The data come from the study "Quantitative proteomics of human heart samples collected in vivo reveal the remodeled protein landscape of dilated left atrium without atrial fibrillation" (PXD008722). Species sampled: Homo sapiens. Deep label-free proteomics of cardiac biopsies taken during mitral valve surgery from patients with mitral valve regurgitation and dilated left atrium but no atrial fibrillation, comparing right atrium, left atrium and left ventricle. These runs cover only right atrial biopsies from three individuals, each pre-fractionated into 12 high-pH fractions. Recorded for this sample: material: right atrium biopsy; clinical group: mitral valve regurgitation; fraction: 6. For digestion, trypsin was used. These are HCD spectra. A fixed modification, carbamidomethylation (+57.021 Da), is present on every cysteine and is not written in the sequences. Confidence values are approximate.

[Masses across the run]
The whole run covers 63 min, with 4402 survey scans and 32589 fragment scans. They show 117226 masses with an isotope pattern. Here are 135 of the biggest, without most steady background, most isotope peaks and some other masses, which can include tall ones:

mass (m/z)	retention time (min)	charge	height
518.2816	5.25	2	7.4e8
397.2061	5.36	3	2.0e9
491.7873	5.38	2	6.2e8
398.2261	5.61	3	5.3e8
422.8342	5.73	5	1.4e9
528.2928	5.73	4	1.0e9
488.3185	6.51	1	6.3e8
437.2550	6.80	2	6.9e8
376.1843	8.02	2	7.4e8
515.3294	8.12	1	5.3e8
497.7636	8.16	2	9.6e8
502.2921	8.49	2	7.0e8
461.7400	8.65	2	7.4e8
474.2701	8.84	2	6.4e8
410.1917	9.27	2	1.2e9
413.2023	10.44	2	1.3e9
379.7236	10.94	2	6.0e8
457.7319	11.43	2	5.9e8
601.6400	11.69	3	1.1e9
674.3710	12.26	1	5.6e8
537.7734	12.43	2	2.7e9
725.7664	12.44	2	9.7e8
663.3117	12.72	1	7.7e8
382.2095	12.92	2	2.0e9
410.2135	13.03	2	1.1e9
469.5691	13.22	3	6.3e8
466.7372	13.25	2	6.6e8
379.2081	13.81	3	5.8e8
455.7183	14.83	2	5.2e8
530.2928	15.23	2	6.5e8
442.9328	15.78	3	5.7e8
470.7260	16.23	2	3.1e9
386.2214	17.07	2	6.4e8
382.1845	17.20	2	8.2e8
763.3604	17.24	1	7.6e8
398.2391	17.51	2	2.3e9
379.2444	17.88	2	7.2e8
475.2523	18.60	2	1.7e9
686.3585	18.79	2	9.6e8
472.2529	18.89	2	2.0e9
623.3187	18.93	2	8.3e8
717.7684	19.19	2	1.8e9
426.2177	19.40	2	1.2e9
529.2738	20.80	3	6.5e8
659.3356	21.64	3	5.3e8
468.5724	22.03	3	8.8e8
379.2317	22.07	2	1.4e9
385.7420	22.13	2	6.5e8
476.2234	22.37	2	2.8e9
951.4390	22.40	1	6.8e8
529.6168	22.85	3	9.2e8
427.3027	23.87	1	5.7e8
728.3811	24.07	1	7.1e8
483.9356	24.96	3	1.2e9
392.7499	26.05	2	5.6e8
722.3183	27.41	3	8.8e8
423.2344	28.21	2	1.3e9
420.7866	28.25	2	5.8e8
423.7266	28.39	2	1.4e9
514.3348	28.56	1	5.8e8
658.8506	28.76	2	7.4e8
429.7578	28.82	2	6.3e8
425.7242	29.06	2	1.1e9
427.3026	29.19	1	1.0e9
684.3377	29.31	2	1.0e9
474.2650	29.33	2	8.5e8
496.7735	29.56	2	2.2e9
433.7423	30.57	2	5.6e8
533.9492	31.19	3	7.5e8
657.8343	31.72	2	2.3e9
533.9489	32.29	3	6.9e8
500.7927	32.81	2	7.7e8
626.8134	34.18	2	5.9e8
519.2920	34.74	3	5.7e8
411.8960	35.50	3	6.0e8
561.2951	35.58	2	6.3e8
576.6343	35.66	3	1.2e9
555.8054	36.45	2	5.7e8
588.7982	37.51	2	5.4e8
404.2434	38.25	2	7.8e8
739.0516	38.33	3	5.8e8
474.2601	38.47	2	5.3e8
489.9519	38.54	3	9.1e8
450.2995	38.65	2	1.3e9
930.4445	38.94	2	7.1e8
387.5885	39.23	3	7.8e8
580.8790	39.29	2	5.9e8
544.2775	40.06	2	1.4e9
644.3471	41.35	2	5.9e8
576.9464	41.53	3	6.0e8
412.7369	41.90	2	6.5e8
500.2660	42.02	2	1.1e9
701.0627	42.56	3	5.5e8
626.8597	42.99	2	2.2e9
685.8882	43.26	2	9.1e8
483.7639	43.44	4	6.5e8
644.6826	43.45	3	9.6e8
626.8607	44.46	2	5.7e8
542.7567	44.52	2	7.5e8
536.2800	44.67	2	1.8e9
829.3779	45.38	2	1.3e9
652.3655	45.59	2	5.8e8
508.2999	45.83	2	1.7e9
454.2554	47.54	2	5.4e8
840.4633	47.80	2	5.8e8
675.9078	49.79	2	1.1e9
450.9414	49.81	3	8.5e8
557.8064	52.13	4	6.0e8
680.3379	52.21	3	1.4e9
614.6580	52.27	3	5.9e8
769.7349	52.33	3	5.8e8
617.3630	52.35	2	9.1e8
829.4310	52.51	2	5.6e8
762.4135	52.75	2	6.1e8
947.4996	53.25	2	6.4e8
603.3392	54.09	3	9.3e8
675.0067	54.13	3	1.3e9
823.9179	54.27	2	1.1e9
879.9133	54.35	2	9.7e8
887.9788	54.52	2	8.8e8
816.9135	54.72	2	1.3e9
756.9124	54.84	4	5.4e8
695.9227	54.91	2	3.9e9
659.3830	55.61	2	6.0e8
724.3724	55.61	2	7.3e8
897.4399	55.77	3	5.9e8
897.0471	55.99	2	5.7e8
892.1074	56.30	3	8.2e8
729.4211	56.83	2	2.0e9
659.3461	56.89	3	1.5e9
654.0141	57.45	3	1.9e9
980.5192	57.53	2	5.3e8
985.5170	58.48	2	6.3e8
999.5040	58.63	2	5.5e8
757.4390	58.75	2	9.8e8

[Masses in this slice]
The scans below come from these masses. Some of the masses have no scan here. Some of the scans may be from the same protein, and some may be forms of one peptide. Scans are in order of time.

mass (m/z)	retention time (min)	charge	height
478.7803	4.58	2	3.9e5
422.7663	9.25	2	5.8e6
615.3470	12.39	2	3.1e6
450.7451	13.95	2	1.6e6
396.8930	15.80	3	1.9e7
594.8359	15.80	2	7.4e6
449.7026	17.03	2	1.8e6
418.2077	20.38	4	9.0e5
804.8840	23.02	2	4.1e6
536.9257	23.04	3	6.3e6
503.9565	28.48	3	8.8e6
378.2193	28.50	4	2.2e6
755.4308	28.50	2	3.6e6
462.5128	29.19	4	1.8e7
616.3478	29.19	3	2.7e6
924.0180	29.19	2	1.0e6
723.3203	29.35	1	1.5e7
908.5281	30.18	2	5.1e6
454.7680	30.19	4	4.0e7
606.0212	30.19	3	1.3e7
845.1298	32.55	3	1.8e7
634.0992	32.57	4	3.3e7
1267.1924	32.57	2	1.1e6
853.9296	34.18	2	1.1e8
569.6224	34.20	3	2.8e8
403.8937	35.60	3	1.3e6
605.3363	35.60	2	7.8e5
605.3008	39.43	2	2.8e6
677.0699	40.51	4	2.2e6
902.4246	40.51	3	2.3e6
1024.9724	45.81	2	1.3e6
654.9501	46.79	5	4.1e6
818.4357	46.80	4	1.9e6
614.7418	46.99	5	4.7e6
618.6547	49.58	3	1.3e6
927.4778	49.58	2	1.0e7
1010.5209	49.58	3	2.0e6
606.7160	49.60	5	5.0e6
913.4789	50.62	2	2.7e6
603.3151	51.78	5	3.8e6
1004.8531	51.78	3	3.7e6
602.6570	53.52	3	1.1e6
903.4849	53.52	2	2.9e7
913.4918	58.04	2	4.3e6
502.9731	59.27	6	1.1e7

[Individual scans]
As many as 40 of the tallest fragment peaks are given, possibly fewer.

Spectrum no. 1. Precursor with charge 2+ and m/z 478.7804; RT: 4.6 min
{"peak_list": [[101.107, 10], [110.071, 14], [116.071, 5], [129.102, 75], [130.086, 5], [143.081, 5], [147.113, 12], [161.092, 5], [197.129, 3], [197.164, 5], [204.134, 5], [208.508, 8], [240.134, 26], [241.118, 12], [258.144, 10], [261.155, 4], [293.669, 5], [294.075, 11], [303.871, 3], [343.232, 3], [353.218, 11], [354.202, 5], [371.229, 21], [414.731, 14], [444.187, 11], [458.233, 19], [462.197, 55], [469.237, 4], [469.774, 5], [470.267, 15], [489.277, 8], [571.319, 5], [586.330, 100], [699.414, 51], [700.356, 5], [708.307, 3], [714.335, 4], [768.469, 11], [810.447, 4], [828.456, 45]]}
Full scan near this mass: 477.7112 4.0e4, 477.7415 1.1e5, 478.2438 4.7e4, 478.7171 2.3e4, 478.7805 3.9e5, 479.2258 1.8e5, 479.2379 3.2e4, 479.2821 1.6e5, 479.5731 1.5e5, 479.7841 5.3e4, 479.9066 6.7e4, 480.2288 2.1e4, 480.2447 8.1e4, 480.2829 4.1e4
Suggested sequence: KELPGERK
Chance of being right: 99%
From: Synemin (SYNM, O15061)
Peak annotations: 147.113 = y1 +K, 489.277 = y4 +GER, 586.330 = y5 +P, 293.669 = y5++, 699.414 = y6 +L, 828.456 = y7 +E, 414.731 = y7++, 258.144 = b2 +KE, 371.229 = b3 +L, 810.447 = b7, 129.102 = y1-H2O, 130.086 = y1-NH3, 240.134 = b2-H2O, 241.118 = b2-NH3, 353.218 = b3-H2O, 354.202 = b3-NH3, 101.107 = a1, 343.232 = a3, 469.774 = precursor-H2O++, 470.267 = precursor-NH3++

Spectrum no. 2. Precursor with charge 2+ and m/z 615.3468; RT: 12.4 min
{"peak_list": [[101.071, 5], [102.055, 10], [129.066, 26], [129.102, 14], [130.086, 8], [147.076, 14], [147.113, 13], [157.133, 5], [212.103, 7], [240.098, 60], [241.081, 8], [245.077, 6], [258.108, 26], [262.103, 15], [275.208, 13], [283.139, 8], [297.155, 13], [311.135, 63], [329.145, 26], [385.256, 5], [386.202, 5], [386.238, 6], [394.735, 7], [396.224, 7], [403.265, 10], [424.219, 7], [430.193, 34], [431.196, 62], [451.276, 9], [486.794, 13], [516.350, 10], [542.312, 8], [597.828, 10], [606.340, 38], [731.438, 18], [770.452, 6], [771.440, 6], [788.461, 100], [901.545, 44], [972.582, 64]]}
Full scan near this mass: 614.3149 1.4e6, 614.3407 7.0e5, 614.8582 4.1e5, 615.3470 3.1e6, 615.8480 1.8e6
Suggested sequence: QEALVKEREK
Chance of being right: 80%
From: Protein FAM50A (FAM50A, Q14320), if the peptide is right
Peak annotations: 147.113 = y1 +K, 788.461 = y6, 394.735 = y6++, 901.545 = y7 +L, 451.276 = y7++, 972.582 = y8 +A, 486.794 = y8++, 258.108 = b2 +QE, 329.145 = b3 +A, 129.102 = y1-H2O, 130.086 = y1-NH3, 770.452 = y6-H2O, 771.440 = y6-NH3, 542.312 = y9-H2O++, 240.098 = b2-H2O, 241.081 = b2-NH3, 311.135 = b3-H2O, 424.219 = b4-H2O, 101.071 = a1, 606.340 = precursor-H2O++, 102.055 = Imm-E

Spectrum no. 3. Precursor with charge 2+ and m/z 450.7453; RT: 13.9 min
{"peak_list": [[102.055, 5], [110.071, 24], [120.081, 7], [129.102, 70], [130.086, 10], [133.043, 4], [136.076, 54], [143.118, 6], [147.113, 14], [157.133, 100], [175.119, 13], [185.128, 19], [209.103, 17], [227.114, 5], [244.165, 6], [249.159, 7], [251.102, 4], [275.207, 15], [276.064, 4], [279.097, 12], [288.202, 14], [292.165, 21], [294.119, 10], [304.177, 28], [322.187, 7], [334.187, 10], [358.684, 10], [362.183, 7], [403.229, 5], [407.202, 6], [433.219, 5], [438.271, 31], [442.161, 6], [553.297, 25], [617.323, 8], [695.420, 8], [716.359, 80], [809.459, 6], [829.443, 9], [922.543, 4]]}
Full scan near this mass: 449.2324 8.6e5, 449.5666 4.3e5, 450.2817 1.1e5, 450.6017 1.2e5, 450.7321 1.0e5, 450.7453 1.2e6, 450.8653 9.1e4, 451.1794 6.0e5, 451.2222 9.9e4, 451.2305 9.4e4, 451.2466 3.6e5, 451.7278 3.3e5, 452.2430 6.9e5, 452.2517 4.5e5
Suggested sequence: ALYDYKK
Chance of being right: 99%
From: Phosphatidylinositol 3-kinase regulatory subunit alpha (PIK3R1, P27986)
Peak annotations: 147.113 = y1 +K, 275.207 = y2 +K, 438.271 = y3 +Y, 553.297 = y4 +D, 716.359 = y5 +Y, 358.684 = y5++, 829.443 = y6 +L, 185.128 = b2 +AL, 129.102 = y1-H2O, 130.086 = y1-NH3, 157.133 = a2, 251.102 = int. YD-CO, 279.097 = int. YD, 292.165 = int. YK, 442.161 = int. YDY, 136.076 = Imm-Y

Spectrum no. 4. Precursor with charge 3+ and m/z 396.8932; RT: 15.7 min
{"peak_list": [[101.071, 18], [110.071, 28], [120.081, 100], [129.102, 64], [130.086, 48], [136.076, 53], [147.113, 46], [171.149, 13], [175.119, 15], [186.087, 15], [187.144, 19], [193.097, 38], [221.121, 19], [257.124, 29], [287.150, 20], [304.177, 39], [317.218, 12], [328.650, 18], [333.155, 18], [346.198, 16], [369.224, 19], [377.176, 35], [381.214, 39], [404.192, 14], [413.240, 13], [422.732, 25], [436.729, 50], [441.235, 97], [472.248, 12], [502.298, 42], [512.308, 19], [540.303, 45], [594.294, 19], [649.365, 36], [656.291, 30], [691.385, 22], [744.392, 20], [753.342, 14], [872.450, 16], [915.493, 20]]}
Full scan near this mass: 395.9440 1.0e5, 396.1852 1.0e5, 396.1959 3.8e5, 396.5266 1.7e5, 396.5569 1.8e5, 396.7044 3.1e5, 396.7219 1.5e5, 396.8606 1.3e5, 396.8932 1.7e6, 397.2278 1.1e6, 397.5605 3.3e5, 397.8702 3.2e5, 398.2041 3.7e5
Suggested sequence: FRHVFGQAVK
Chance of being right: 99%
From: Coronin-1C (CORO1C, Q9ULV4)
Peak annotations: 147.113 = y1 +K, 317.218 = y3 +AV, 502.298 = y5 +GQ, 649.365 = y6 +F, 304.177 = b2 +FR, 441.235 = b3 +H, 221.121 = b3++, 540.303 = b4 +V, 744.392 = b6 +FG, 872.450 = b7 +Q, 436.729 = b7++, 472.248 = b8++ +A, 129.102 = y1-H2O, 130.086 = y1-NH3, 287.150 = b2-NH3, 413.240 = a3, 512.308 = a4, 186.087 = int. GQ, 257.124 = int. GQA, 333.155 = int. FGQ, 404.192 = int. FGQA, 101.071 = Imm-Q, 110.071 = Imm-H, 120.081 = Imm-F

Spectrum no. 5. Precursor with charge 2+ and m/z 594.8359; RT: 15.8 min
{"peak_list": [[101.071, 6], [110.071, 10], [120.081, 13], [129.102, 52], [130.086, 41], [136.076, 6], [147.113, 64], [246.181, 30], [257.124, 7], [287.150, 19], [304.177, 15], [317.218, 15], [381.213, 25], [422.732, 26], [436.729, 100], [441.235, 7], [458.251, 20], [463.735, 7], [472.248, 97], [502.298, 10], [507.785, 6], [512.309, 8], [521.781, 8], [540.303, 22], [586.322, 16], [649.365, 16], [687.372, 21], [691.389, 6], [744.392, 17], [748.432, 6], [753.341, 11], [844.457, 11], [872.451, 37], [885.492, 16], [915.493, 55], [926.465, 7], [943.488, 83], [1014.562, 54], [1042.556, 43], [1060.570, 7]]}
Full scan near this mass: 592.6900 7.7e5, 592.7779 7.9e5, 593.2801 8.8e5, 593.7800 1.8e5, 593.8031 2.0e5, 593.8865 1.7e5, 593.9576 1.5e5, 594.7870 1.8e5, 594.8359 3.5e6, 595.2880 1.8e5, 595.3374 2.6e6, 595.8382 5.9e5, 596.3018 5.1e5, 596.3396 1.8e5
The same neutral mass as scan 4, in a different charge state and at about the same time. Recurring here: that scan's b6, b7, b7++, b8++, y1, y3, y5 and y6.
Suggested sequence: FRHVFGQAVK
Chance of being right: 99%
From: Coronin-1C (CORO1C, Q9ULV4)
Peak annotations: 147.113 = y1 +K, 246.181 = y2 +V, 317.218 = y3 +A, 502.298 = y5 +GQ, 649.365 = y6 +F, 748.432 = y7 +V, 885.492 = y8 +H, 304.177 = b2 +FR, 441.235 = b3 +H, 540.303 = b4 +V, 687.372 = b5 +F, 744.392 = b6 +G, 872.451 = b7 +Q, 436.729 = b7++, 943.488 = b8 +A, 472.248 = b8++, 1042.556 = b9 +V, 521.781 = b9++, 129.102 = y1-H2O, 130.086 = y1-NH3, 287.150 = b2-NH3, 926.465 = b8-NH3, 463.735 = b8-NH3++, 512.309 = a4, 844.457 = a7, 915.493 = a8, 1014.562 = a9, 586.322 = precursor-NH3++, 257.124 = int. GQA, 101.071 = Imm-Q, 110.071 = Imm-H, 120.081 = Imm-F

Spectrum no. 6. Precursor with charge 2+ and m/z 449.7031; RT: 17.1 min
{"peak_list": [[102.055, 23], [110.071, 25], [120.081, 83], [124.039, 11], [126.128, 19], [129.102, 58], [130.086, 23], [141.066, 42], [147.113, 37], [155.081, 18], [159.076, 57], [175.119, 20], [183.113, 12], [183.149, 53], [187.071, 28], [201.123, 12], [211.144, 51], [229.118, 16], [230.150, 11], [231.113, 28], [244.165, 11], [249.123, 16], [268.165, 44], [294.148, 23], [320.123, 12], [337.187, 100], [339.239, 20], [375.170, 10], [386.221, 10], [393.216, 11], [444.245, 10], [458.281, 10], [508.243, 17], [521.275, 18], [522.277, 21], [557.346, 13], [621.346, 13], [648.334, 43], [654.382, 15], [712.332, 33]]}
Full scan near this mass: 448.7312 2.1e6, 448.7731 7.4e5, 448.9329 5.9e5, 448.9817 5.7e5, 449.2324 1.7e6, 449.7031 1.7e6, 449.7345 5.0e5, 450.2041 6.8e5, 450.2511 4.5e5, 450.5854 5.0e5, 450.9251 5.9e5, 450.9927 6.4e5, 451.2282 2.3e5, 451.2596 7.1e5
Suggested sequence: GEGFDVM[+15.9949]K
Chance of being right: 99%
From: Developmentally-regulated GTP-binding protein 2 (DRG2, P55039)
Peak annotations: 147.113 = y1 +K, 294.148 = y2 +M[+15.9949], 393.216 = y3 +V, 508.243 = y4 +D, 712.332 = y6 +GF, 187.071 = b2 +GE, 129.102 = y1-H2O, 130.086 = y1-NH3, 230.150 = y2-CH4SO, 444.245 = y4-CH4SO, 648.334 = y6-CH4SO, 159.076 = a2, 320.123 = int. GFD, 102.055 = Imm-E, 120.081 = Imm-F

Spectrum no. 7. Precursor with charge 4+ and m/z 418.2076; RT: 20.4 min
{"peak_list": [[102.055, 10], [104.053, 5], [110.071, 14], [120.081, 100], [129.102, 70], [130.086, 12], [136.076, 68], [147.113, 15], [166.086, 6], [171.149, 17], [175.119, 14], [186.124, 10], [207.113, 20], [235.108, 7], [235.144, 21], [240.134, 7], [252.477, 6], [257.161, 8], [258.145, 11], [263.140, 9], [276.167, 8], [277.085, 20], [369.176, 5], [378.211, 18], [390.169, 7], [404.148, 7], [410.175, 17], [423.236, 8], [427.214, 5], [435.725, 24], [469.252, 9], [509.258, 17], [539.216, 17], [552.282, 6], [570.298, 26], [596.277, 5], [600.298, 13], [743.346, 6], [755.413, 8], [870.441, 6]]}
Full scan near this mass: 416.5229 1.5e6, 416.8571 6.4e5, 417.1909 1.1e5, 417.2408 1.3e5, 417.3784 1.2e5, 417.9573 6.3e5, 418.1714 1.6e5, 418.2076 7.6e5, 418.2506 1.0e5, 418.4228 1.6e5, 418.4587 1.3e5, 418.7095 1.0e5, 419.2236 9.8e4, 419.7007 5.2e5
Suggested sequence: YVM[+15.9949]ELFDGKTGHQK selected as M+1
Chance of being right: 99%
From: Myomesin-1 (MYOM1, P52179)
Peak annotations: 147.113 = y1 +K, 469.252 = y4 +GHQ, 570.298 = y5 +T, 755.413 = y7 +GK, 378.211 = y7++, 252.477 = y7+++, 870.441 = y8 +D, 435.725 = y8++, 509.258 = y9++ +F, 263.140 = b2 +YV, 410.175 = b3 +M[+15.9949], 539.216 = b4 +E, 129.102 = y1-H2O, 130.086 = y1-NH3, 257.161 = y2-H2O, 258.145 = y2-NH3, 427.214 = y8-NH3++, 235.144 = a2, 186.124 = int. GK, 277.085 = int. M[+15.9949]E, 390.169 = int. M[+15.9949]EL, 102.055 = Imm-E, 104.053 = Imm-M, 110.071 = Imm-H, 120.081 = Imm-F, 136.076 = Imm-Y

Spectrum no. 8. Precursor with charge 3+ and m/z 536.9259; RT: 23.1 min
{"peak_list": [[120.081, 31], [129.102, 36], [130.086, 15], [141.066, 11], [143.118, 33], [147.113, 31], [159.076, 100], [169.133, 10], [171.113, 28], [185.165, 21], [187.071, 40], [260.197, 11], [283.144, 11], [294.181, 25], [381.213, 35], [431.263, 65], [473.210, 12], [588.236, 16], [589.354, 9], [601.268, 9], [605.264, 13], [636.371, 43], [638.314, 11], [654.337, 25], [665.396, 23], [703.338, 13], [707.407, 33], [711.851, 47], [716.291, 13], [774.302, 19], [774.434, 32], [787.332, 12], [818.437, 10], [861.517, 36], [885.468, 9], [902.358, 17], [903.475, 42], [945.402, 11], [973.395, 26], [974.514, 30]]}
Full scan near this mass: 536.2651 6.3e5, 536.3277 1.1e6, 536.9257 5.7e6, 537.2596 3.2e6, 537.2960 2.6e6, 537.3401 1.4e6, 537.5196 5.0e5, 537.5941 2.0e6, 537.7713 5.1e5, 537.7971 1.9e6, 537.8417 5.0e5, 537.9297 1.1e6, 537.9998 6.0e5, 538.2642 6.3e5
Suggested sequence: DADSRNDQAVGVSFK
Chance of being right: 99%
From: Synemin (SYNM, O15061)
Peak annotations: 147.113 = y1 +K, 294.181 = y2 +F, 381.213 = y3 +S, 636.371 = y6 +VGV, 707.407 = y7 +A, 654.337 = y12++, 711.851 = y13++ +D, 187.071 = b2 +DA, 774.302 = b7, 902.358 = b8 +Q, 973.395 = b9 +A, 129.102 = y1-H2O, 130.086 = y1-NH3, 818.437 = y8-NH3, 703.338 = y13-NH3++, 159.076 = a2, 945.402 = a9, 143.118 = int. AV-CO, 171.113 = int. AV, 473.210 = int. DSRN, 120.081 = Imm-F

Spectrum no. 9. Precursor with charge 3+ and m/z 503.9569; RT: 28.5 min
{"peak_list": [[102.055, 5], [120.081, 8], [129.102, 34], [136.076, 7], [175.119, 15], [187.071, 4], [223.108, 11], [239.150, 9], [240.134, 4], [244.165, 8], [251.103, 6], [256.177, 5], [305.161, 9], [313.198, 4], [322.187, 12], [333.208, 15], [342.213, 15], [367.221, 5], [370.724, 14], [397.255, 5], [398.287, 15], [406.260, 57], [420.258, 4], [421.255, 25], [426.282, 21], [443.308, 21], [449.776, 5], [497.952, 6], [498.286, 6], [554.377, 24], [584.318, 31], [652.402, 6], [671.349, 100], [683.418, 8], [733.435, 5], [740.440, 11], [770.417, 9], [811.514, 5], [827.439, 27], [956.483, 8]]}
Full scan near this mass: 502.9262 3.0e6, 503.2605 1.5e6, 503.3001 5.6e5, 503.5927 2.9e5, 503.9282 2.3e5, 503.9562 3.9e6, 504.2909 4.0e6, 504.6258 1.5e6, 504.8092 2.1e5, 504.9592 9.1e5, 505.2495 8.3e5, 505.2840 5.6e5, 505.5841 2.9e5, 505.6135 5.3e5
Suggested sequence: VRGLKEGVSYVFR
Chance of being right: 99%
From: Myomesin-1 (MYOM1, P52179)
Peak annotations: 175.119 = y1 +R, 322.187 = y2 +F, 421.255 = y3 +V, 584.318 = y4 +Y, 671.349 = y5 +S, 770.417 = y6 +V, 827.439 = y7 +G, 956.483 = y8 +E, 256.177 = b2 +VR, 313.198 = b3 +G, 426.282 = b4 +L, 554.377 = b5 +K, 683.418 = b6 +E, 342.213 = b6++, 740.440 = b7 +G, 370.724 = b7++, 420.258 = b8++ +V, 305.161 = y2-NH3, 239.150 = b2-NH3, 120.081 = b2-NH3++, 333.208 = b6-H2O++, 398.287 = a4, 497.952 = precursor-H2O+++, 187.071 = int. EG, 223.108 = int. SY-CO, 251.103 = int. SY, 102.055 = Imm-E, 136.076 = Imm-Y, 498.286 = precursor-H2O+++ isotope

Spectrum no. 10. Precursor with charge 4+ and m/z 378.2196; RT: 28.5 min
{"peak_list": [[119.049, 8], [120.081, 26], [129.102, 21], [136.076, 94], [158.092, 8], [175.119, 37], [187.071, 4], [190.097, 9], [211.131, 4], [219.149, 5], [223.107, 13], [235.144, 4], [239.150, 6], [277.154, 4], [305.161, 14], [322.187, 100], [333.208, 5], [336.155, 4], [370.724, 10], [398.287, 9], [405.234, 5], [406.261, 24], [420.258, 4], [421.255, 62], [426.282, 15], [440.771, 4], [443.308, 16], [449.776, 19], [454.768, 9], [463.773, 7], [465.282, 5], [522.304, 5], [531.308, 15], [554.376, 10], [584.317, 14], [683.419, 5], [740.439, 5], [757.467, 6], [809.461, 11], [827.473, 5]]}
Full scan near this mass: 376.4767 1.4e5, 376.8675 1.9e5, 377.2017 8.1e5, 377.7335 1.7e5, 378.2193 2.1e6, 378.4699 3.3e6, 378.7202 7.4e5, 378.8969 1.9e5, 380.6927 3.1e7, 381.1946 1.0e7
Same neutral mass as scan 9, in a different charge state and at about the same time. The peaks in common include scan 9's b6, b7, b7++, b8++, y1, y2, y3 and y4.
Suggested sequence: VRGLKEGVSYVFR
Chance of being right: 99%
From: Myomesin-1 (MYOM1, P52179)
Peak annotations: 175.119 = y1 +R, 322.187 = y2 +F, 421.255 = y3 +V, 211.131 = y3++, 584.317 = y4 +Y, 426.282 = b4, 554.376 = b5 +K, 683.419 = b6 +E, 740.439 = b7 +G, 370.724 = b7++, 420.258 = b8++ +V, 463.773 = b9++ +S, 158.092 = y1-NH3, 305.161 = y2-NH3, 239.150 = b2-NH3, 120.081 = b2-NH3++, 333.208 = b6-H2O++, 454.768 = b9-H2O++, 398.287 = a4, 187.071 = int. EG, 136.076 = Imm-Y

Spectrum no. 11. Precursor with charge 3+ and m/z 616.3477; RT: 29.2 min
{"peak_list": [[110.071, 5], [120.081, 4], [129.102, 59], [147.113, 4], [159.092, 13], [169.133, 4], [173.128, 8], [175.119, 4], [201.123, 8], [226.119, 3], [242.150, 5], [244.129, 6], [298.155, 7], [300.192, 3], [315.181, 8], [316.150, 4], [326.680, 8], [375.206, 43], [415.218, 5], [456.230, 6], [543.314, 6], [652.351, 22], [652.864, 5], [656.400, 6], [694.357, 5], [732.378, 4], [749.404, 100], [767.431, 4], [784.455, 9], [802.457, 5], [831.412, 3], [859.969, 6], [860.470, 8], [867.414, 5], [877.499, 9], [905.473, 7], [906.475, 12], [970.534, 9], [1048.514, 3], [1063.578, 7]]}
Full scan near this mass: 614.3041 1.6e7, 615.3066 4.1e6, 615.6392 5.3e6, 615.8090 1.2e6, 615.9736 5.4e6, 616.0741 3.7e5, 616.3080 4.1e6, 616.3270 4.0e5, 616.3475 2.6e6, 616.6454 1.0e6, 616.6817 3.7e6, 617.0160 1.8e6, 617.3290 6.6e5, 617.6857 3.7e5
Suggested sequence: KDSLVLQWKPPVHSGR
Chance of being right: 99%
From: Myomesin-1 (MYOM1, P52179)
Peak annotations: 175.119 = y1 +R, 456.230 = y4 +HSG, 652.351 = y6 +PV, 326.680 = y6++, 749.404 = y7 +P, 375.206 = y7++, 877.499 = y8 +K, 1063.578 = y9 +W, 652.864 = y11++ +LQ, 802.457 = y14++ +SLV, 859.969 = y15++ +D, 244.129 = b2 +KD, 543.314 = b5 +SLV, 656.400 = b6 +L, 784.455 = b7 +Q, 970.534 = b8 +W, 732.378 = y7-NH3, 860.470 = y8-NH3, 226.119 = b2-H2O, 767.431 = b7-NH3, 173.128 = int. SL-CO, 201.123 = int. SL, 242.150 = int. LQ, 300.192 = int. SLV, 315.181 = int. WK, 316.150 = int. DSL, 415.218 = int. DSLV, 110.071 = Imm-H, 159.092 = Imm-W

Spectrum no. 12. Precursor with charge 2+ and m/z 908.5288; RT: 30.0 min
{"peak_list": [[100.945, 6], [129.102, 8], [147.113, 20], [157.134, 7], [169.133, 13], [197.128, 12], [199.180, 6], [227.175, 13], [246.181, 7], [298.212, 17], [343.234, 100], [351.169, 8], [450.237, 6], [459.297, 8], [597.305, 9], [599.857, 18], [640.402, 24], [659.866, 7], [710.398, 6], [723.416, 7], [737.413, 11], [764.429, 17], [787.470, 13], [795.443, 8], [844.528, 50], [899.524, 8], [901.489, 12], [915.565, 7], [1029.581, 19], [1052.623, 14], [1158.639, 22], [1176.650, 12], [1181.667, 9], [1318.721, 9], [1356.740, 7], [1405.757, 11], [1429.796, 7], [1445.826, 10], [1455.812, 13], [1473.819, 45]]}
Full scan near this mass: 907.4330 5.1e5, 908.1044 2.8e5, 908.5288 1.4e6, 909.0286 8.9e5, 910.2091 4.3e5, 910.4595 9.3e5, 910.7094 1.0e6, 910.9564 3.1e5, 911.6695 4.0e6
Suggested sequence: LLALSHEHKFPTVPVK
Chance of being right: 99%
From: Myomesin-1 (MYOM1, P52179)
Peak annotations: 147.113 = y1 +K, 246.181 = y2 +V, 343.234 = y3 +P, 640.402 = y6 +PTV, 787.470 = y7 +F, 915.565 = y8 +K, 1052.623 = y9 +H, 1181.667 = y10 +E, 1318.721 = y11 +H, 659.866 = y11++, 1405.757 = y12 +S, 795.443 = y14++ +AL, 227.175 = b2 +LL, 298.212 = b3 +A, 764.429 = b7, 901.489 = b8 +H, 1029.581 = b9 +K, 1176.650 = b10 +F, 1473.819 = b13 +PTV, 737.413 = b13++, 129.102 = y1-H2O, 1158.639 = b10-H2O, 1356.740 = b12-H2O, 1455.812 = b13-H2O, 199.180 = a2, 1445.826 = a13, 899.524 = precursor-H2O++, 169.133 = int. VP-CO, 197.128 = int. VP

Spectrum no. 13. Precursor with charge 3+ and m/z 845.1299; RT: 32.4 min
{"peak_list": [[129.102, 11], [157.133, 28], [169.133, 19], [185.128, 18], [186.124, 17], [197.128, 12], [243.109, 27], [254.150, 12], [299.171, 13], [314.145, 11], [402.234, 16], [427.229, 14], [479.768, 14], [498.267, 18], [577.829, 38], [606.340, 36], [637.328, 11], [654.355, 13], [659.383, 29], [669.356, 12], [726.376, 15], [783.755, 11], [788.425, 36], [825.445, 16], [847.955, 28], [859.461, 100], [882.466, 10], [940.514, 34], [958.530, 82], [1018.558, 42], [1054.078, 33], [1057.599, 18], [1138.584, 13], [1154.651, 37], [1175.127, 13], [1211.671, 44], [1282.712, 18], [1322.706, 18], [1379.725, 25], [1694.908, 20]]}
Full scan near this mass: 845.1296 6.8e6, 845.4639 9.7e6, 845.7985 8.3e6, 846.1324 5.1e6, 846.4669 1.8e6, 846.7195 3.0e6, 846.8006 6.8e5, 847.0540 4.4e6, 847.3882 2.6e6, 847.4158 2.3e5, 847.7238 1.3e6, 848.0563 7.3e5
Suggested sequence: AINQAGVGKPSDLAGPVVAETRPGTK
Chance of being right: 99%
From: Myomesin-1 (MYOM1, P52179)
Peak annotations: 402.234 = y4, 659.383 = y6 +TR, 788.425 = y7 +E, 859.461 = y8 +A, 958.530 = y9 +V, 479.768 = y9++, 1057.599 = y10 +V, 1154.651 = y11 +P, 577.829 = y11++, 1211.671 = y12 +G, 606.340 = y12++, 1282.712 = y13 +A, 1694.908 = y17, 847.955 = y17++, 940.514 = y19++ +GK, 1018.558 = y21++ +GV, 1054.078 = y22++ +A, 1175.127 = y24++ +NQ, 783.755 = y24+++, 185.128 = b2 +AI, 299.171 = b3 +N, 427.229 = b4 +Q, 498.267 = b5 +A, 654.355 = b7 +GV, 1138.584 = b12, 1322.706 = b14 +LA, 1379.725 = b15 +G, 129.102 = y1-H2O, 637.328 = b7-NH3, 157.133 = a2, 169.133 = int. PV-CO, 186.124 = int. GK, 197.128 = int. PV, 243.109 = int. NQ, 254.150 = int. GPV, 314.145 = int. NQA

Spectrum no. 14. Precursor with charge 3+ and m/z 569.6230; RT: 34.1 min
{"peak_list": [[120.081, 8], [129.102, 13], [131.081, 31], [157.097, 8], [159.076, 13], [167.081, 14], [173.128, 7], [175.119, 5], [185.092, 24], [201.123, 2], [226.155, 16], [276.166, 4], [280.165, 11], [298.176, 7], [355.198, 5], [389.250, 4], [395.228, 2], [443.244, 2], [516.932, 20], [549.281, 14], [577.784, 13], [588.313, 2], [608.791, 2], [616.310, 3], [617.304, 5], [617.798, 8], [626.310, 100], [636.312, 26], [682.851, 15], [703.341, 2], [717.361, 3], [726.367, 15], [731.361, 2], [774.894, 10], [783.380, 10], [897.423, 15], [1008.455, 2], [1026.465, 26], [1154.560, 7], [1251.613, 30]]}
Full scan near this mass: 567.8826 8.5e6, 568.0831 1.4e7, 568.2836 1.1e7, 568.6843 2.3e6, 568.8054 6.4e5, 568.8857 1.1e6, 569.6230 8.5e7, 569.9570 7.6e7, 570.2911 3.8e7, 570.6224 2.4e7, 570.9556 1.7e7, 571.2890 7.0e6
Suggested sequence: SAPSIPKENFSCLTR
Chance of being right: 99%
From: Malate dehydrogenase, cytoplasmic (MDH1, P40925)
Peak annotations: 175.119 = y1 +R, 276.166 = y2 +T, 389.250 = y3 +L, 549.281 = y4 +C, 636.312 = y5 +S, 783.380 = y6 +F, 897.423 = y7 +N, 1026.465 = y8 +E, 1154.560 = y9 +K, 577.784 = y9++, 1251.613 = y10 +P, 626.310 = y10++, 682.851 = y11++ +I, 726.367 = y12++ +S, 774.894 = y13++ +P, 516.932 = y13+++, 159.076 = b2 +SA, 1008.455 = y8-H2O, 617.304 = y10-H2O++, 617.798 = y10-NH3++, 717.361 = y12-H2O++, 131.081 = a2, 157.097 = int. PS-CO, 167.081 = int. PS-H2O, 173.128 = int. SI-CO, 185.092 = int. PS, 201.123 = int. SI, 226.155 = int. PK, 280.165 = int. PSI-H2O, 298.176 = int. PSI, 355.198 = int. PKE, 395.228 = int. PSIP, 616.310 = int. PKENF, 703.341 = int. PKENFS, 120.081 = Imm-F

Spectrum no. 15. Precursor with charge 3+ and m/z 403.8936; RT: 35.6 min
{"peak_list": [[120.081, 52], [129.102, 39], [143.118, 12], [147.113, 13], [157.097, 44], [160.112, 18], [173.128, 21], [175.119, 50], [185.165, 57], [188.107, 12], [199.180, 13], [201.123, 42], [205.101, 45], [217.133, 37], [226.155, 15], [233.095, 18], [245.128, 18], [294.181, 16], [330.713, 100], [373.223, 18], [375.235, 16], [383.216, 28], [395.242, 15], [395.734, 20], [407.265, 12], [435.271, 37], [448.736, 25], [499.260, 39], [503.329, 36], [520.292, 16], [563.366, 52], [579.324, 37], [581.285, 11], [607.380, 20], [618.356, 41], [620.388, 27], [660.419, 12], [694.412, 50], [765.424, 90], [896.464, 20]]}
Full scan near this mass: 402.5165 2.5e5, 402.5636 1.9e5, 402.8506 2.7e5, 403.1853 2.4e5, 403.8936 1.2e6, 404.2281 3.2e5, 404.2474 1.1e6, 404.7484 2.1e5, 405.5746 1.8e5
Suggested sequence: LVTMFDKLSR
Chance of being right: 99%
From: Chaperone Ric-8A (RIC8A, Q9NPQ8)
Peak annotations: 175.119 = y1 +R, 375.235 = y3 +LS, 503.329 = y4 +K, 618.356 = y5 +D, 765.424 = y6 +F, 383.216 = y6++, 896.464 = y7 +M, 448.736 = y7++, 499.260 = y8++ +T, 185.165 = a2, 120.081 = Imm-F

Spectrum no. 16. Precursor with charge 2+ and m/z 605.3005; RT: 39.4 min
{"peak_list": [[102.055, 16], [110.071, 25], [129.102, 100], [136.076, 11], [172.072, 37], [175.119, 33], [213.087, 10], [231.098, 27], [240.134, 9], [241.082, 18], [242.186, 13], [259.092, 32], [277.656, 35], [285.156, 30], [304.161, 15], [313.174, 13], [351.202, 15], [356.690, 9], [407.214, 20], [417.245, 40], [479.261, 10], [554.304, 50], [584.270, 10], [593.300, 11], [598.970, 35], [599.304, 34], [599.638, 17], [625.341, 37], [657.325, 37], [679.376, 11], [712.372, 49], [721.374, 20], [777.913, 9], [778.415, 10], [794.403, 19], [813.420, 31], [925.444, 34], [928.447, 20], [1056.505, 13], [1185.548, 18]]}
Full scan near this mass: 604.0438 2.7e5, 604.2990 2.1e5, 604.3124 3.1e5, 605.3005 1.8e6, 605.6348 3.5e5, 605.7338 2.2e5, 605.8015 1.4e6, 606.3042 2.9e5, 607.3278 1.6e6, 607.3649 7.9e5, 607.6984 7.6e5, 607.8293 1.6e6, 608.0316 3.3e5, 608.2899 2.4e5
Suggested sequence: NGIMDTVQFGK
Chance of being right: 99%
From: MICOS complex subunit MIC27 (APOOL, Q6UXV4)
Peak annotations: 351.202 = y3 +FGK, 479.261 = y4 +Q, 679.376 = y6 +TV, 794.403 = y7 +D, 925.444 = y8 +M, 172.072 = b2 +NG, 285.156 = b3 +I, 129.102 = y1-H2O

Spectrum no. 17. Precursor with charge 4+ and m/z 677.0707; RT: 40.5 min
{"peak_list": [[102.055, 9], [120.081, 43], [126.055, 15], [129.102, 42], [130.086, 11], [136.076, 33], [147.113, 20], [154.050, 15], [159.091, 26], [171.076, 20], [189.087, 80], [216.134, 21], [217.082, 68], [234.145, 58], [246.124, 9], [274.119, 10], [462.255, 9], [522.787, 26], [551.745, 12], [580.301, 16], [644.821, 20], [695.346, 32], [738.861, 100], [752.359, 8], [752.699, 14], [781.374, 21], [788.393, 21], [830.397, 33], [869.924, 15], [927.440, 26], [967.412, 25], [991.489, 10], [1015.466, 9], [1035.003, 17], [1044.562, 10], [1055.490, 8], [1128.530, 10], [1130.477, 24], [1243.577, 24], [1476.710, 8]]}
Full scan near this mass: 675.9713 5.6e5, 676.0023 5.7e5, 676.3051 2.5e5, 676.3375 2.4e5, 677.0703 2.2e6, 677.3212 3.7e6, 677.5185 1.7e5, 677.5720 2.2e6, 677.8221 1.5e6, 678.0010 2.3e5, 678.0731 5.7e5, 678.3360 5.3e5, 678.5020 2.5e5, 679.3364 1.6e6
Suggested sequence: SEFSWSKDYVSTEDSPRLEVESK
Chance of being right: 99%
From: Myomesin-1 (MYOM1, P52179)
Peak annotations: 147.113 = y1 +K, 234.145 = y2 +S, 462.255 = y4 +VE, 1044.562 = y9, 522.787 = y9++, 580.301 = y10++ +D, 644.821 = y11++ +E, 695.346 = y12++ +T, 1476.710 = y13 +S, 738.861 = y13++, 788.393 = y14++ +V, 869.924 = y15++ +Y, 927.440 = y16++ +D, 991.489 = y17++ +K, 1035.003 = y18++ +S, 752.359 = y19+++ +W, 781.374 = y20+++ +S, 830.397 = y21+++ +F, 217.082 = b2 +SE, 967.412 = b8, 1130.477 = b9 +Y, 129.102 = y1-H2O, 130.086 = y1-NH3, 216.134 = y2-H2O, 189.087 = a2, 246.124 = int. SW-CO, 274.119 = int. SW, 102.055 = Imm-E, 120.081 = Imm-F, 136.076 = Imm-Y, 159.091 = Imm-W, 752.699 = y19+++ isotope

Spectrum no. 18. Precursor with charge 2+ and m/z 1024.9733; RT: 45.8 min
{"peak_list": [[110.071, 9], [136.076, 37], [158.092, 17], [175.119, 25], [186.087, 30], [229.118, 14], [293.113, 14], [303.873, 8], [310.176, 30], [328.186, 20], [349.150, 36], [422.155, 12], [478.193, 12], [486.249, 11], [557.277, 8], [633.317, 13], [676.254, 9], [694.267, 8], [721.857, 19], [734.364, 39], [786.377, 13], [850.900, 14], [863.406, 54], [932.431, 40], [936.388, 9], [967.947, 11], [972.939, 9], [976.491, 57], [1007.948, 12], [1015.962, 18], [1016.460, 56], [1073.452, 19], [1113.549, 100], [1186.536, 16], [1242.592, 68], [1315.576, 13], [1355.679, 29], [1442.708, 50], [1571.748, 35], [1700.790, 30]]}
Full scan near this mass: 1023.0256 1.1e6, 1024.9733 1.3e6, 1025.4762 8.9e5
Suggested sequence: DDGSVYGQ[+0.9840]IHIEEESTIR
Chance of being right: 85%
From: Synemin (SYNM, O15061)
Peak annotations: 175.119 = y1 +R, 734.364 = y6, 863.406 = y7 +E, 976.491 = y8 +I, 1113.549 = y9 +H, 557.277 = y9++, 1355.679 = y11 +Q[+0.9840]I, 694.267 = b7, 936.388 = b9 +Q[+0.9840]I, 1073.452 = b10 +H, 1186.536 = b11 +I, 1315.576 = b12 +E, 158.092 = y1-NH3, 676.254 = b7-H2O, 1015.962 = precursor-H2O++, 1016.460 = precursor-NH3++, 110.071 = Imm-H, 136.076 = Imm-Y

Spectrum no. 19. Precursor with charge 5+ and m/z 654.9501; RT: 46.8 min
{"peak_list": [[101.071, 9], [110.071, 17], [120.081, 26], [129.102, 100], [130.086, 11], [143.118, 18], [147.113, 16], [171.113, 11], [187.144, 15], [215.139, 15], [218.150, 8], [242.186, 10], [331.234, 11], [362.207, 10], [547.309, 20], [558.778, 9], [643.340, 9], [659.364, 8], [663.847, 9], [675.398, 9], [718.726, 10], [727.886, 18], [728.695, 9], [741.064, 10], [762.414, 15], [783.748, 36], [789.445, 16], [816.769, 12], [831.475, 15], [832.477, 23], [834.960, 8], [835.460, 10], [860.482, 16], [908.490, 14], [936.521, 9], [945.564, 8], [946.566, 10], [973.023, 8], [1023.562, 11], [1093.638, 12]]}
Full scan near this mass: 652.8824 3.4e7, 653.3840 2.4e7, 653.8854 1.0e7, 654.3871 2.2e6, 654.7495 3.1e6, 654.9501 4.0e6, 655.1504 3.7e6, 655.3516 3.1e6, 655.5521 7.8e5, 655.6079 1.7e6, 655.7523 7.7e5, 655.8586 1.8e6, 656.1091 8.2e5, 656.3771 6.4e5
Suggested sequence: LKEVQM[+15.9949]HSFPLQFTLHCALLANKTDLAK selected as M+1
Chance of being right: 95%
From: Leucine-rich PPR motif-containing protein, mitochondrial (LRPPRC, P42704)
Peak annotations: 147.113 = y1 +K, 218.150 = y2 +A, 331.234 = y3 +L, 547.309 = y5 +TD, 675.398 = y6 +K, 789.445 = y7 +N, 860.482 = y8 +A, 659.364 = y12++, 834.960 = y15++ +TLH, 718.726 = y19+++, 242.186 = b2 +LK, 558.778 = b9++, 663.847 = b11++ +PL, 728.695 = b18+++, 129.102 = y1-H2O, 130.086 = y1-NH3, 187.144 = int. TL-CO, 215.139 = int. TL, 362.207 = int. FTL, 101.071 = Imm-Q, 110.071 = Imm-H, 120.081 = Imm-F, 835.460 = y15++ isotope

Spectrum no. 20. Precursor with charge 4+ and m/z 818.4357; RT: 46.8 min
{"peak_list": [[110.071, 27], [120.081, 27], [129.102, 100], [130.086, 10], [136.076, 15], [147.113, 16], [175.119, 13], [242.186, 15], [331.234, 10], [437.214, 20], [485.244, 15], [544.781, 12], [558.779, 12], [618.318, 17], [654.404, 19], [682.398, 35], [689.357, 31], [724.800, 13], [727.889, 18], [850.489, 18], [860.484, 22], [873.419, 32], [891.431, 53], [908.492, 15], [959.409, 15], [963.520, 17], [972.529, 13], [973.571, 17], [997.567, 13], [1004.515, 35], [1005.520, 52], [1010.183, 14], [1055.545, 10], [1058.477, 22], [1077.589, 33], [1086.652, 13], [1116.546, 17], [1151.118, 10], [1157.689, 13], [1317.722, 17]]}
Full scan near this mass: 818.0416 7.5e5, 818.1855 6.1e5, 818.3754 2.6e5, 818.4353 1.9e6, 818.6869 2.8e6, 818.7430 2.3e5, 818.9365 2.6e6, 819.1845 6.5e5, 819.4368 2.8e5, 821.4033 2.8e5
Suggested sequence: LKEVQM[+15.9949]HSFPLQFTLHCALLANKTDLAK selected as M+1
Chance of being right: 85%
From: Leucine-rich PPR motif-containing protein, mitochondrial (LRPPRC, P42704)
Peak annotations: 147.113 = y1 +K, 331.234 = y3 +LA, 860.484 = y8, 973.571 = y9 +L, 1086.652 = y10 +L, 1157.689 = y11 +A, 1317.722 = y12 +C, 972.529 = y17++, 1077.589 = y19++ +PL, 1151.118 = y20++ +F, 1010.183 = y26+++, 242.186 = b2 +LK, 485.244 = b8++, 1116.546 = b9 +F, 558.779 = b9++, 129.102 = y1-H2O, 130.086 = y1-NH3, 963.520 = y17-H2O++, 110.071 = Imm-H, 120.081 = Imm-F

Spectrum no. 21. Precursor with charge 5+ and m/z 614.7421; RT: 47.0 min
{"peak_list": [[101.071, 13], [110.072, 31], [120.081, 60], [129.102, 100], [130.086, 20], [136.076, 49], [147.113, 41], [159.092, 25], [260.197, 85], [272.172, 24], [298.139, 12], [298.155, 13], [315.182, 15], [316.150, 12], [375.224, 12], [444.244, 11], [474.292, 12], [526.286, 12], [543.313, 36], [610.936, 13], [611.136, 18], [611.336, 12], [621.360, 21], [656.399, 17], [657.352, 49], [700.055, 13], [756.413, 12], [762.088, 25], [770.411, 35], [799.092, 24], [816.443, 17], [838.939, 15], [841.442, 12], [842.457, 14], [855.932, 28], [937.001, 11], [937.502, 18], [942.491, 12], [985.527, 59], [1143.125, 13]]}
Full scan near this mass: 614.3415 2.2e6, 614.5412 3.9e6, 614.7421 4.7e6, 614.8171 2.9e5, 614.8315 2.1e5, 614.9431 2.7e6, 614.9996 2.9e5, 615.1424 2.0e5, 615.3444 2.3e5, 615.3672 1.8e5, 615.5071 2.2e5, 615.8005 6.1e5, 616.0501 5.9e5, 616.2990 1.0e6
Suggested sequence: KDSLVLQWKPPVHSGRTPVTGYFVDLK selected as M+2
Chance of being right: 99%
From: Myomesin-1 (MYOM1, P52179)
Peak annotations: 147.113 = y1 +K, 260.197 = y2 +L, 375.224 = y3 +D, 474.292 = y4 +V, 621.360 = y5 +F, 841.442 = y7 +GY, 942.491 = y8 +T, 770.411 = y14++, 838.939 = y15++ +H, 937.001 = y17++ +PV, 985.527 = y18++ +P, 657.352 = y18+++, 700.055 = y19+++ +K, 842.457 = y22+++ +LQW, 444.244 = b4, 543.313 = b5 +V, 656.399 = b6 +L, 762.088 = b21+++, 816.443 = b22+++ +Y, 129.102 = y1-H2O, 130.086 = y1-NH3, 526.286 = b5-NH3, 610.936 = precursor-NH3^5, 298.139 = int. DSL-H2O, 315.182 = int. WK, 316.150 = int. DSL, 101.071 = Imm-Q, 110.072 = Imm-H, 120.081 = Imm-F, 136.076 = Imm-Y, 159.092 = Imm-W, 611.136 = precursor-NH3^5 isotope, 611.336 = precursor-NH3^5 2nd isotope, 937.502 = y17++ isotope

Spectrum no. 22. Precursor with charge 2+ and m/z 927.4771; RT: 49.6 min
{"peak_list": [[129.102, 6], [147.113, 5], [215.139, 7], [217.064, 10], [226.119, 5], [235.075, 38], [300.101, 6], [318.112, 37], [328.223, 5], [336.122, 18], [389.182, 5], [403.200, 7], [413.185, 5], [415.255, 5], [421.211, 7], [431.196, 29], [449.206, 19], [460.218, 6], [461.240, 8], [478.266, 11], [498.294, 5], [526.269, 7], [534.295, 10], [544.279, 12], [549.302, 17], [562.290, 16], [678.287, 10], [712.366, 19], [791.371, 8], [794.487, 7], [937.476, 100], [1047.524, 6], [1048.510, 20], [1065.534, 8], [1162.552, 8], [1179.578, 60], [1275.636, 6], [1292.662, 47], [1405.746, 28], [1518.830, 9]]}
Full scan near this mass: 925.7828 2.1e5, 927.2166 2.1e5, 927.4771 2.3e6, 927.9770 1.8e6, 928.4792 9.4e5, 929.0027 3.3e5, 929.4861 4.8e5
Suggested sequence: M[+15.9949]STLLINQPQYAW[+31.9898]LK
Chance of being right: 90%
From: Alpha-aminoadipic semialdehyde dehydrogenase (ALDH7A1, P49419)
Peak annotations: 147.113 = y1 +K, 478.266 = y3 +W[+31.9898]L, 549.302 = y4 +A, 712.366 = y5 +Y, 937.476 = y7 +PQ, 1065.534 = y8 +Q, 1179.578 = y9 +N, 1292.662 = y10 +I, 1405.746 = y11 +L, 1518.830 = y12 +L, 235.075 = b2 +M[+15.9949]S, 336.122 = b3 +T, 449.206 = b4 +L, 562.290 = b5 +L, 129.102 = y1-H2O, 461.240 = y3-NH3, 1048.510 = y8-NH3, 1162.552 = y9-NH3, 1275.636 = y10-NH3, 217.064 = b2-H2O, 318.112 = b3-H2O, 431.196 = b4-H2O, 498.294 = b5-CH4SO, 544.279 = b5-H2O, 421.211 = a4, 534.295 = a5, 215.139 = int. TL, 226.119 = int. QP, 328.223 = int. TLL, 389.182 = int. PQY, 403.200 = int. AW[+31.9898]L, 415.255 = int. STLL, 460.218 = int. PQYA, 678.287 = int. PQYAW[+31.9898], 791.371 = int. PQYAW[+31.9898]L

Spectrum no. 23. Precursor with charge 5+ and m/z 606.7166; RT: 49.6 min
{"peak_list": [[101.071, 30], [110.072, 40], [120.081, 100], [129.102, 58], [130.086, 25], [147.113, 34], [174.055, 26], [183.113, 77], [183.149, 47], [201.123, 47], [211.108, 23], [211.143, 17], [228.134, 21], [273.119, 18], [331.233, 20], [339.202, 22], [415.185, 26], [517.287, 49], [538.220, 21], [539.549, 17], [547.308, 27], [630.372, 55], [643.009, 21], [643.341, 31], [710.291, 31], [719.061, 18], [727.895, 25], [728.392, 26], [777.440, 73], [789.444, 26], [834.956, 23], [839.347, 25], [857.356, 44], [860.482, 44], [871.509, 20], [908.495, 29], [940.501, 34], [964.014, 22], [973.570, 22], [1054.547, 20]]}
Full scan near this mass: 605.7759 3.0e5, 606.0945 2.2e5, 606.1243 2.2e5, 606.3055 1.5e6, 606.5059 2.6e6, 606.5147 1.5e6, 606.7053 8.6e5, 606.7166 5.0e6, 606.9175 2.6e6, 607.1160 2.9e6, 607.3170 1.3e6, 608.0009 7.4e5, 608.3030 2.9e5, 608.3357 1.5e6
Suggested sequence: EVQM[+15.9949]HSFPLQFTLHCALLANKTDLAK selected as M+1
Chance of being right: 85%
From: Leucine-rich PPR motif-containing protein, mitochondrial (LRPPRC, P42704)
Peak annotations: 147.113 = y1 +K, 331.233 = y3 +LA, 547.308 = y5 +TD, 789.444 = y7 +NK, 860.482 = y8 +A, 973.570 = y9 +L, 727.895 = y13++, 834.956 = y15++ +TL, 908.495 = y16++ +F, 129.102 = y1-H2O, 130.086 = y1-NH3, 964.014 = y17-NH3++, 211.108 = b2-H2O, 710.291 = b6-H2O, 857.356 = b7-H2O, 201.123 = a2, 183.149 = int. PL-CO, 211.143 = int. PL, 228.134 = int. VQ, 339.202 = int. PLQ, 101.071 = Imm-Q, 110.072 = Imm-H, 120.081 = Imm-F, 728.392 = y13++ isotope

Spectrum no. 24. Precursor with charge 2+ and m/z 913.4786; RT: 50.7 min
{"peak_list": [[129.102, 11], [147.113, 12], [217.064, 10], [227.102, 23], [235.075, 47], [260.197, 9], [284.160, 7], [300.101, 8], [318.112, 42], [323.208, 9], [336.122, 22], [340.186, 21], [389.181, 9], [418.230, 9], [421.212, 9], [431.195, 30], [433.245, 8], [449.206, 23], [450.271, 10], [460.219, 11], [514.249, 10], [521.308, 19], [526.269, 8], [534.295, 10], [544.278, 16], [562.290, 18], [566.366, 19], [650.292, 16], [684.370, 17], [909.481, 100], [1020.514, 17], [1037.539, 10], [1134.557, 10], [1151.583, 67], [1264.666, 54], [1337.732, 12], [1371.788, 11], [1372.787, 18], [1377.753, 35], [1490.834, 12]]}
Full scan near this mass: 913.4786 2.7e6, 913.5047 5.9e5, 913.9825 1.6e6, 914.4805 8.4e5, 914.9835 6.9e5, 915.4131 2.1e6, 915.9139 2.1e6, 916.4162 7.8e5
Compared with scan 22, the neutral mass is about 28.00 Da lighter. Recurring here: scan 22's b2, b3, b4, b5 and y1. Shifted by that mass: scan 22's y3 to 450.271, y4 to 521.308, y5 to 684.370, y7 to 909.481, y8 to 1037.539.
Suggested sequence: M[+15.9949]STLLINQPQYAW[+3.9949]LK
Chance of being right: 90%
From: Alpha-aminoadipic semialdehyde dehydrogenase (ALDH7A1, P49419)
Peak annotations: 147.113 = y1 +K, 260.197 = y2 +L, 450.271 = y3 +W[+3.9949], 521.308 = y4 +A, 684.370 = y5 +Y, 909.481 = y7 +PQ, 1037.539 = y8 +Q, 1151.583 = y9 +N, 1264.666 = y10 +I, 1377.753 = y11 +L, 1490.834 = y12 +L, 235.075 = b2 +M[+15.9949]S, 336.122 = b3 +T, 449.206 = b4 +L, 562.290 = b5 +L, 129.102 = y1-H2O, 433.245 = y3-NH3, 1020.514 = y8-NH3, 1134.557 = y9-NH3, 217.064 = b2-H2O, 318.112 = b3-H2O, 431.195 = b4-H2O, 544.278 = b5-H2O, 421.212 = a4, 534.295 = a5, 389.181 = int. PQY, 460.219 = int. PQYA, 650.292 = int. PQYAW[+3.9949]

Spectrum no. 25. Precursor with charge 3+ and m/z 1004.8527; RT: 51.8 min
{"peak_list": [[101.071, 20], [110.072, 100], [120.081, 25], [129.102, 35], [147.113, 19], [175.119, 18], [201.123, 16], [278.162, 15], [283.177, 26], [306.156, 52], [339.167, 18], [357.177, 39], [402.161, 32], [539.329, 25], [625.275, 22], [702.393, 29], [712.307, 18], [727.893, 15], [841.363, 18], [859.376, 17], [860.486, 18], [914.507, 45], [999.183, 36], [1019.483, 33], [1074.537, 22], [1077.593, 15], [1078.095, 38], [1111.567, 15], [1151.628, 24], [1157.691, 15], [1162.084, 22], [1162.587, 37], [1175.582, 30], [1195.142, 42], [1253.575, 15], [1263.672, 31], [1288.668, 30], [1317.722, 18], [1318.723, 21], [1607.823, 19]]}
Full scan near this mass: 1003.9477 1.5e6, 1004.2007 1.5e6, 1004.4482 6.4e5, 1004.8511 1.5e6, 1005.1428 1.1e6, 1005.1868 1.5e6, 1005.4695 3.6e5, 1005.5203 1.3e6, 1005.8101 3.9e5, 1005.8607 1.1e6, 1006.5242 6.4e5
Suggested sequence: EVQMHSFPLQFTLHCALLANKTDLAK
Chance of being right: 90%
From: Leucine-rich PPR motif-containing protein, mitochondrial (LRPPRC, P42704)
Peak annotations: 147.113 = y1 +K, 860.486 = y8, 1157.691 = y11 +ALL, 1317.722 = y12 +C, 727.893 = y13++ +H, 1077.593 = y19++, 357.177 = b3 +EVQ, 625.275 = b5 +MH, 712.307 = b6 +S, 859.376 = b7 +F, 129.102 = y1-H2O, 339.167 = b3-H2O, 841.363 = b7-H2O, 201.123 = a2, 999.183 = precursor-NH3+++, 101.071 = Imm-Q, 110.072 = Imm-H, 120.081 = Imm-F, 1078.095 = y19++ isotope, 1318.723 = y12 isotope

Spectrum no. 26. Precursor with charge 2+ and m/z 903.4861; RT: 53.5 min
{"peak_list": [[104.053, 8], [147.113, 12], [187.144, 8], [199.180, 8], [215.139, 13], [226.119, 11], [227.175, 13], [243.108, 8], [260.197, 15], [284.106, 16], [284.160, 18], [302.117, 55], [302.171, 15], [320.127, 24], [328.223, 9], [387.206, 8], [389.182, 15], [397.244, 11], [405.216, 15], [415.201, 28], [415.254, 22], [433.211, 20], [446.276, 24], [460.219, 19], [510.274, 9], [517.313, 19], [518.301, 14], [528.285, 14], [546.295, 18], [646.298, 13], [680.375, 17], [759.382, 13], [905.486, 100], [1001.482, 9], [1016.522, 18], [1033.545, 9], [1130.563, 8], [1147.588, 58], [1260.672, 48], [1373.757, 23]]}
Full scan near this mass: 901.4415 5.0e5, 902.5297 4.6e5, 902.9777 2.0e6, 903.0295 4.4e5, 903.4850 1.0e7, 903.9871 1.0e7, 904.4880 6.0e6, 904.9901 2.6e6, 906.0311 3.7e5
Suggested sequence: MSTLLINQPQYAWLK
Chance of being right: 99%
From: Alpha-aminoadipic semialdehyde dehydrogenase (ALDH7A1, P49419)
Peak annotations: 147.113 = y1 +K, 260.197 = y2 +L, 446.276 = y3 +W, 517.313 = y4 +A, 680.375 = y5 +Y, 905.486 = y7 +PQ, 1033.545 = y8 +Q, 1147.588 = y9 +N, 1260.672 = y10 +I, 1373.757 = y11 +L, 320.127 = b3 +MST, 433.211 = b4 +L, 546.295 = b5 +L, 1016.522 = y8-NH3, 1130.563 = y9-NH3, 302.117 = b3-H2O, 415.201 = b4-H2O, 528.285 = b5-H2O, 405.216 = a4, 518.301 = a5, 187.144 = int. TL-CO, 199.180 = int. LL-CO, 215.139 = int. TL, 226.119 = int. QP, 227.175 = int. LL, 243.108 = int. NQ, 284.160 = int. STL-H2O, 302.171 = int. STL, 328.223 = int. TLL, 389.182 = int. PQY, 415.254 = int. STLL, 460.219 = int. PQYA, 646.298 = int. PQYAW, 759.382 = int. PQYAWL, 104.053 = Imm-M

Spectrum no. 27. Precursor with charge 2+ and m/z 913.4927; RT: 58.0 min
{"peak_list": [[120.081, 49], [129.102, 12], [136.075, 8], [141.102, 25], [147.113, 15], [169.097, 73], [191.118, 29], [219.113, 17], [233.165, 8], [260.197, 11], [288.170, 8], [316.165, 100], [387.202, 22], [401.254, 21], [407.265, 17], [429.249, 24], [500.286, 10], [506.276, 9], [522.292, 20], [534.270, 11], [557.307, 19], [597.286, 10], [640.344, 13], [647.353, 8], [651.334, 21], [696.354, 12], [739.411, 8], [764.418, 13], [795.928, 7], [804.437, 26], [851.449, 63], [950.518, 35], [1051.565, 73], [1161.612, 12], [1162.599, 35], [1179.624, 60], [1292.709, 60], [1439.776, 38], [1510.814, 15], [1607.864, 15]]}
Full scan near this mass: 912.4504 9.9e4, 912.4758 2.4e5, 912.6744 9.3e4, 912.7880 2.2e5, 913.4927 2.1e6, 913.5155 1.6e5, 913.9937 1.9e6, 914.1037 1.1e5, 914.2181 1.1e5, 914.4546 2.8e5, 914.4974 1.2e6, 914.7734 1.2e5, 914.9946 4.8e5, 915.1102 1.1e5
Suggested sequence: AFPAFLQTVSLEDFLK
Chance of being right: 99%
From: NADH dehydrogenase (ubiquinone) complex I, assembly factor 6 (NDUFAF6, Q330K2)
Peak annotations: 147.113 = y1 +K, 260.197 = y2 +L, 407.265 = y3 +F, 522.292 = y4 +D, 651.334 = y5 +E, 764.418 = y6 +L, 851.449 = y7 +S, 950.518 = y8 +V, 1051.565 = y9 +T, 1179.624 = y10 +Q, 1292.709 = y11 +L, 1439.776 = y12 +F, 1510.814 = y13 +A, 1607.864 = y14 +P, 804.437 = y14++, 219.113 = b2 +AF, 316.165 = b3 +P, 387.202 = b4 +A, 534.270 = b5 +F, 647.353 = b6 +L, 129.102 = y1-H2O, 1161.612 = y10-H2O, 1162.599 = y10-NH3, 795.928 = y14-NH3++, 191.118 = a2, 288.170 = a3, 506.276 = a5, 141.102 = int. PA-CO, 169.097 = int. PA, 429.249 = int. PAFL, 557.307 = int. PAFLQ, 120.081 = Imm-F

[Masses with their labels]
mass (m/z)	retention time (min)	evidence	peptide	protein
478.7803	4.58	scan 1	KELPGERK	SYNM
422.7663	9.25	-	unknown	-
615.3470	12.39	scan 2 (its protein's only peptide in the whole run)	QEALVKEREK (uncertain)	FAM50A, if the peptide is right (rests on one peptide)
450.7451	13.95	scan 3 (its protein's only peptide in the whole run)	ALYDYKK	PIK3R1 (rests on one peptide)
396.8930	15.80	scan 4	FRHVFGQAVK	CORO1C
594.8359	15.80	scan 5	FRHVFGQAVK	CORO1C
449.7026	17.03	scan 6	GEGFDVM[+15.9949]K	DRG2
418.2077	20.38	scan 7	YVM[+15.9949]ELFDGKTGHQK selected as M+1	MYOM1
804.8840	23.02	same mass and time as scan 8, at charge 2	DADSRNDQAVGVSFK	SYNM
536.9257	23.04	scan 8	DADSRNDQAVGVSFK	SYNM
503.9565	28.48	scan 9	VRGLKEGVSYVFR	MYOM1
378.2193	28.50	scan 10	VRGLKEGVSYVFR	MYOM1
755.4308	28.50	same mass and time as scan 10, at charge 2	VRGLKEGVSYVFR	MYOM1
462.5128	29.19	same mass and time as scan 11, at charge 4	KDSLVLQWKPPVHSGR	MYOM1
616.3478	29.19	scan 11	KDSLVLQWKPPVHSGR	MYOM1
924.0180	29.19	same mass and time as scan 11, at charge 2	KDSLVLQWKPPVHSGR	MYOM1
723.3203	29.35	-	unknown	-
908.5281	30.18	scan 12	LLALSHEHKFPTVPVK	MYOM1
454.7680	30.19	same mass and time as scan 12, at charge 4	LLALSHEHKFPTVPVK	MYOM1
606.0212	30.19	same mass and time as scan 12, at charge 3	LLALSHEHKFPTVPVK	MYOM1
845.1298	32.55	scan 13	AINQAGVGKPSDLAGPVVAETRPGTK	MYOM1
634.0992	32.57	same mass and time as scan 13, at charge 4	AINQAGVGKPSDLAGPVVAETRPGTK	MYOM1
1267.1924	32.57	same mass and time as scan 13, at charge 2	AINQAGVGKPSDLAGPVVAETRPGTK	MYOM1
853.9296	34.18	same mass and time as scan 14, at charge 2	SAPSIPKENFSCLTR	MDH1
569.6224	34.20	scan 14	SAPSIPKENFSCLTR	MDH1
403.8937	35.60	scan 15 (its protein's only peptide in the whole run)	LVTMFDKLSR	RIC8A (rests on one peptide)
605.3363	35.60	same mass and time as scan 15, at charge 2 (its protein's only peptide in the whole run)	LVTMFDKLSR	RIC8A (rests on one peptide)
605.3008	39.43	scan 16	NGIMDTVQFGK	APOOL
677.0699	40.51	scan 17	SEFSWSKDYVSTEDSPRLEVESK	MYOM1
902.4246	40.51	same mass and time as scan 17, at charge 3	SEFSWSKDYVSTEDSPRLEVESK	MYOM1
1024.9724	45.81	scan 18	DDGSVYGQ[+0.9840]IHIEEESTIR	SYNM
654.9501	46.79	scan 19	LKEVQM[+15.9949]HSFPLQFTLHCALLANKTDLAK selected as M+1	LRPPRC
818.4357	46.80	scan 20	LKEVQM[+15.9949]HSFPLQFTLHCALLANKTDLAK selected as M+1	LRPPRC
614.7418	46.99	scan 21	KDSLVLQWKPPVHSGRTPVTGYFVDLK selected as M+2	MYOM1
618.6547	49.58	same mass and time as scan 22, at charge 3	M[+15.9949]STLLINQPQYAW[+31.9898]LK	ALDH7A1
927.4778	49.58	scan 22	M[+15.9949]STLLINQPQYAW[+31.9898]LK	ALDH7A1
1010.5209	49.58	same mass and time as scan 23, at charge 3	EVQM[+15.9949]HSFPLQFTLHCALLANKTDLAK selected as M+1	LRPPRC
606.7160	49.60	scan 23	EVQM[+15.9949]HSFPLQFTLHCALLANKTDLAK selected as M+1	LRPPRC
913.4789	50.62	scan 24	M[+15.9949]STLLINQPQYAW[+3.9949]LK	ALDH7A1
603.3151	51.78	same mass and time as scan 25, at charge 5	EVQMHSFPLQFTLHCALLANKTDLAK	LRPPRC
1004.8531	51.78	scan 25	EVQMHSFPLQFTLHCALLANKTDLAK	LRPPRC
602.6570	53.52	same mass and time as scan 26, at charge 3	MSTLLINQPQYAWLK	ALDH7A1
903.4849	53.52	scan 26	MSTLLINQPQYAWLK	ALDH7A1
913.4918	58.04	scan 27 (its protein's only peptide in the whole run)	AFPAFLQTVSLEDFLK	NDUFAF6 (rests on one peptide)
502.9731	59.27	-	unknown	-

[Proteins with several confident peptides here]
- Scans 1, 8 and 18: 3 peptides of Synemin (SYNM, O15061). These scans cover residues 674-681, 845-862 and 1492-1506 of its 1565 residues.
- Scans 7, 9, 10, 11, 12, 13, 17 and 21: 7 peptides of Myomesin-1 (MYOM1, P52179). These scans cover residues 1052-1078, 1102-1114, 1117-1142, 1167-1189, 1232-1247 and 1529-1542 of its 1685 residues.
- Scans 19, 20, 23 and 25: 2 peptides of Leucine-rich PPR motif-containing protein, mitochondrial (LRPPRC, P42704). These scans cover residues 397-424 of its 1394 residues.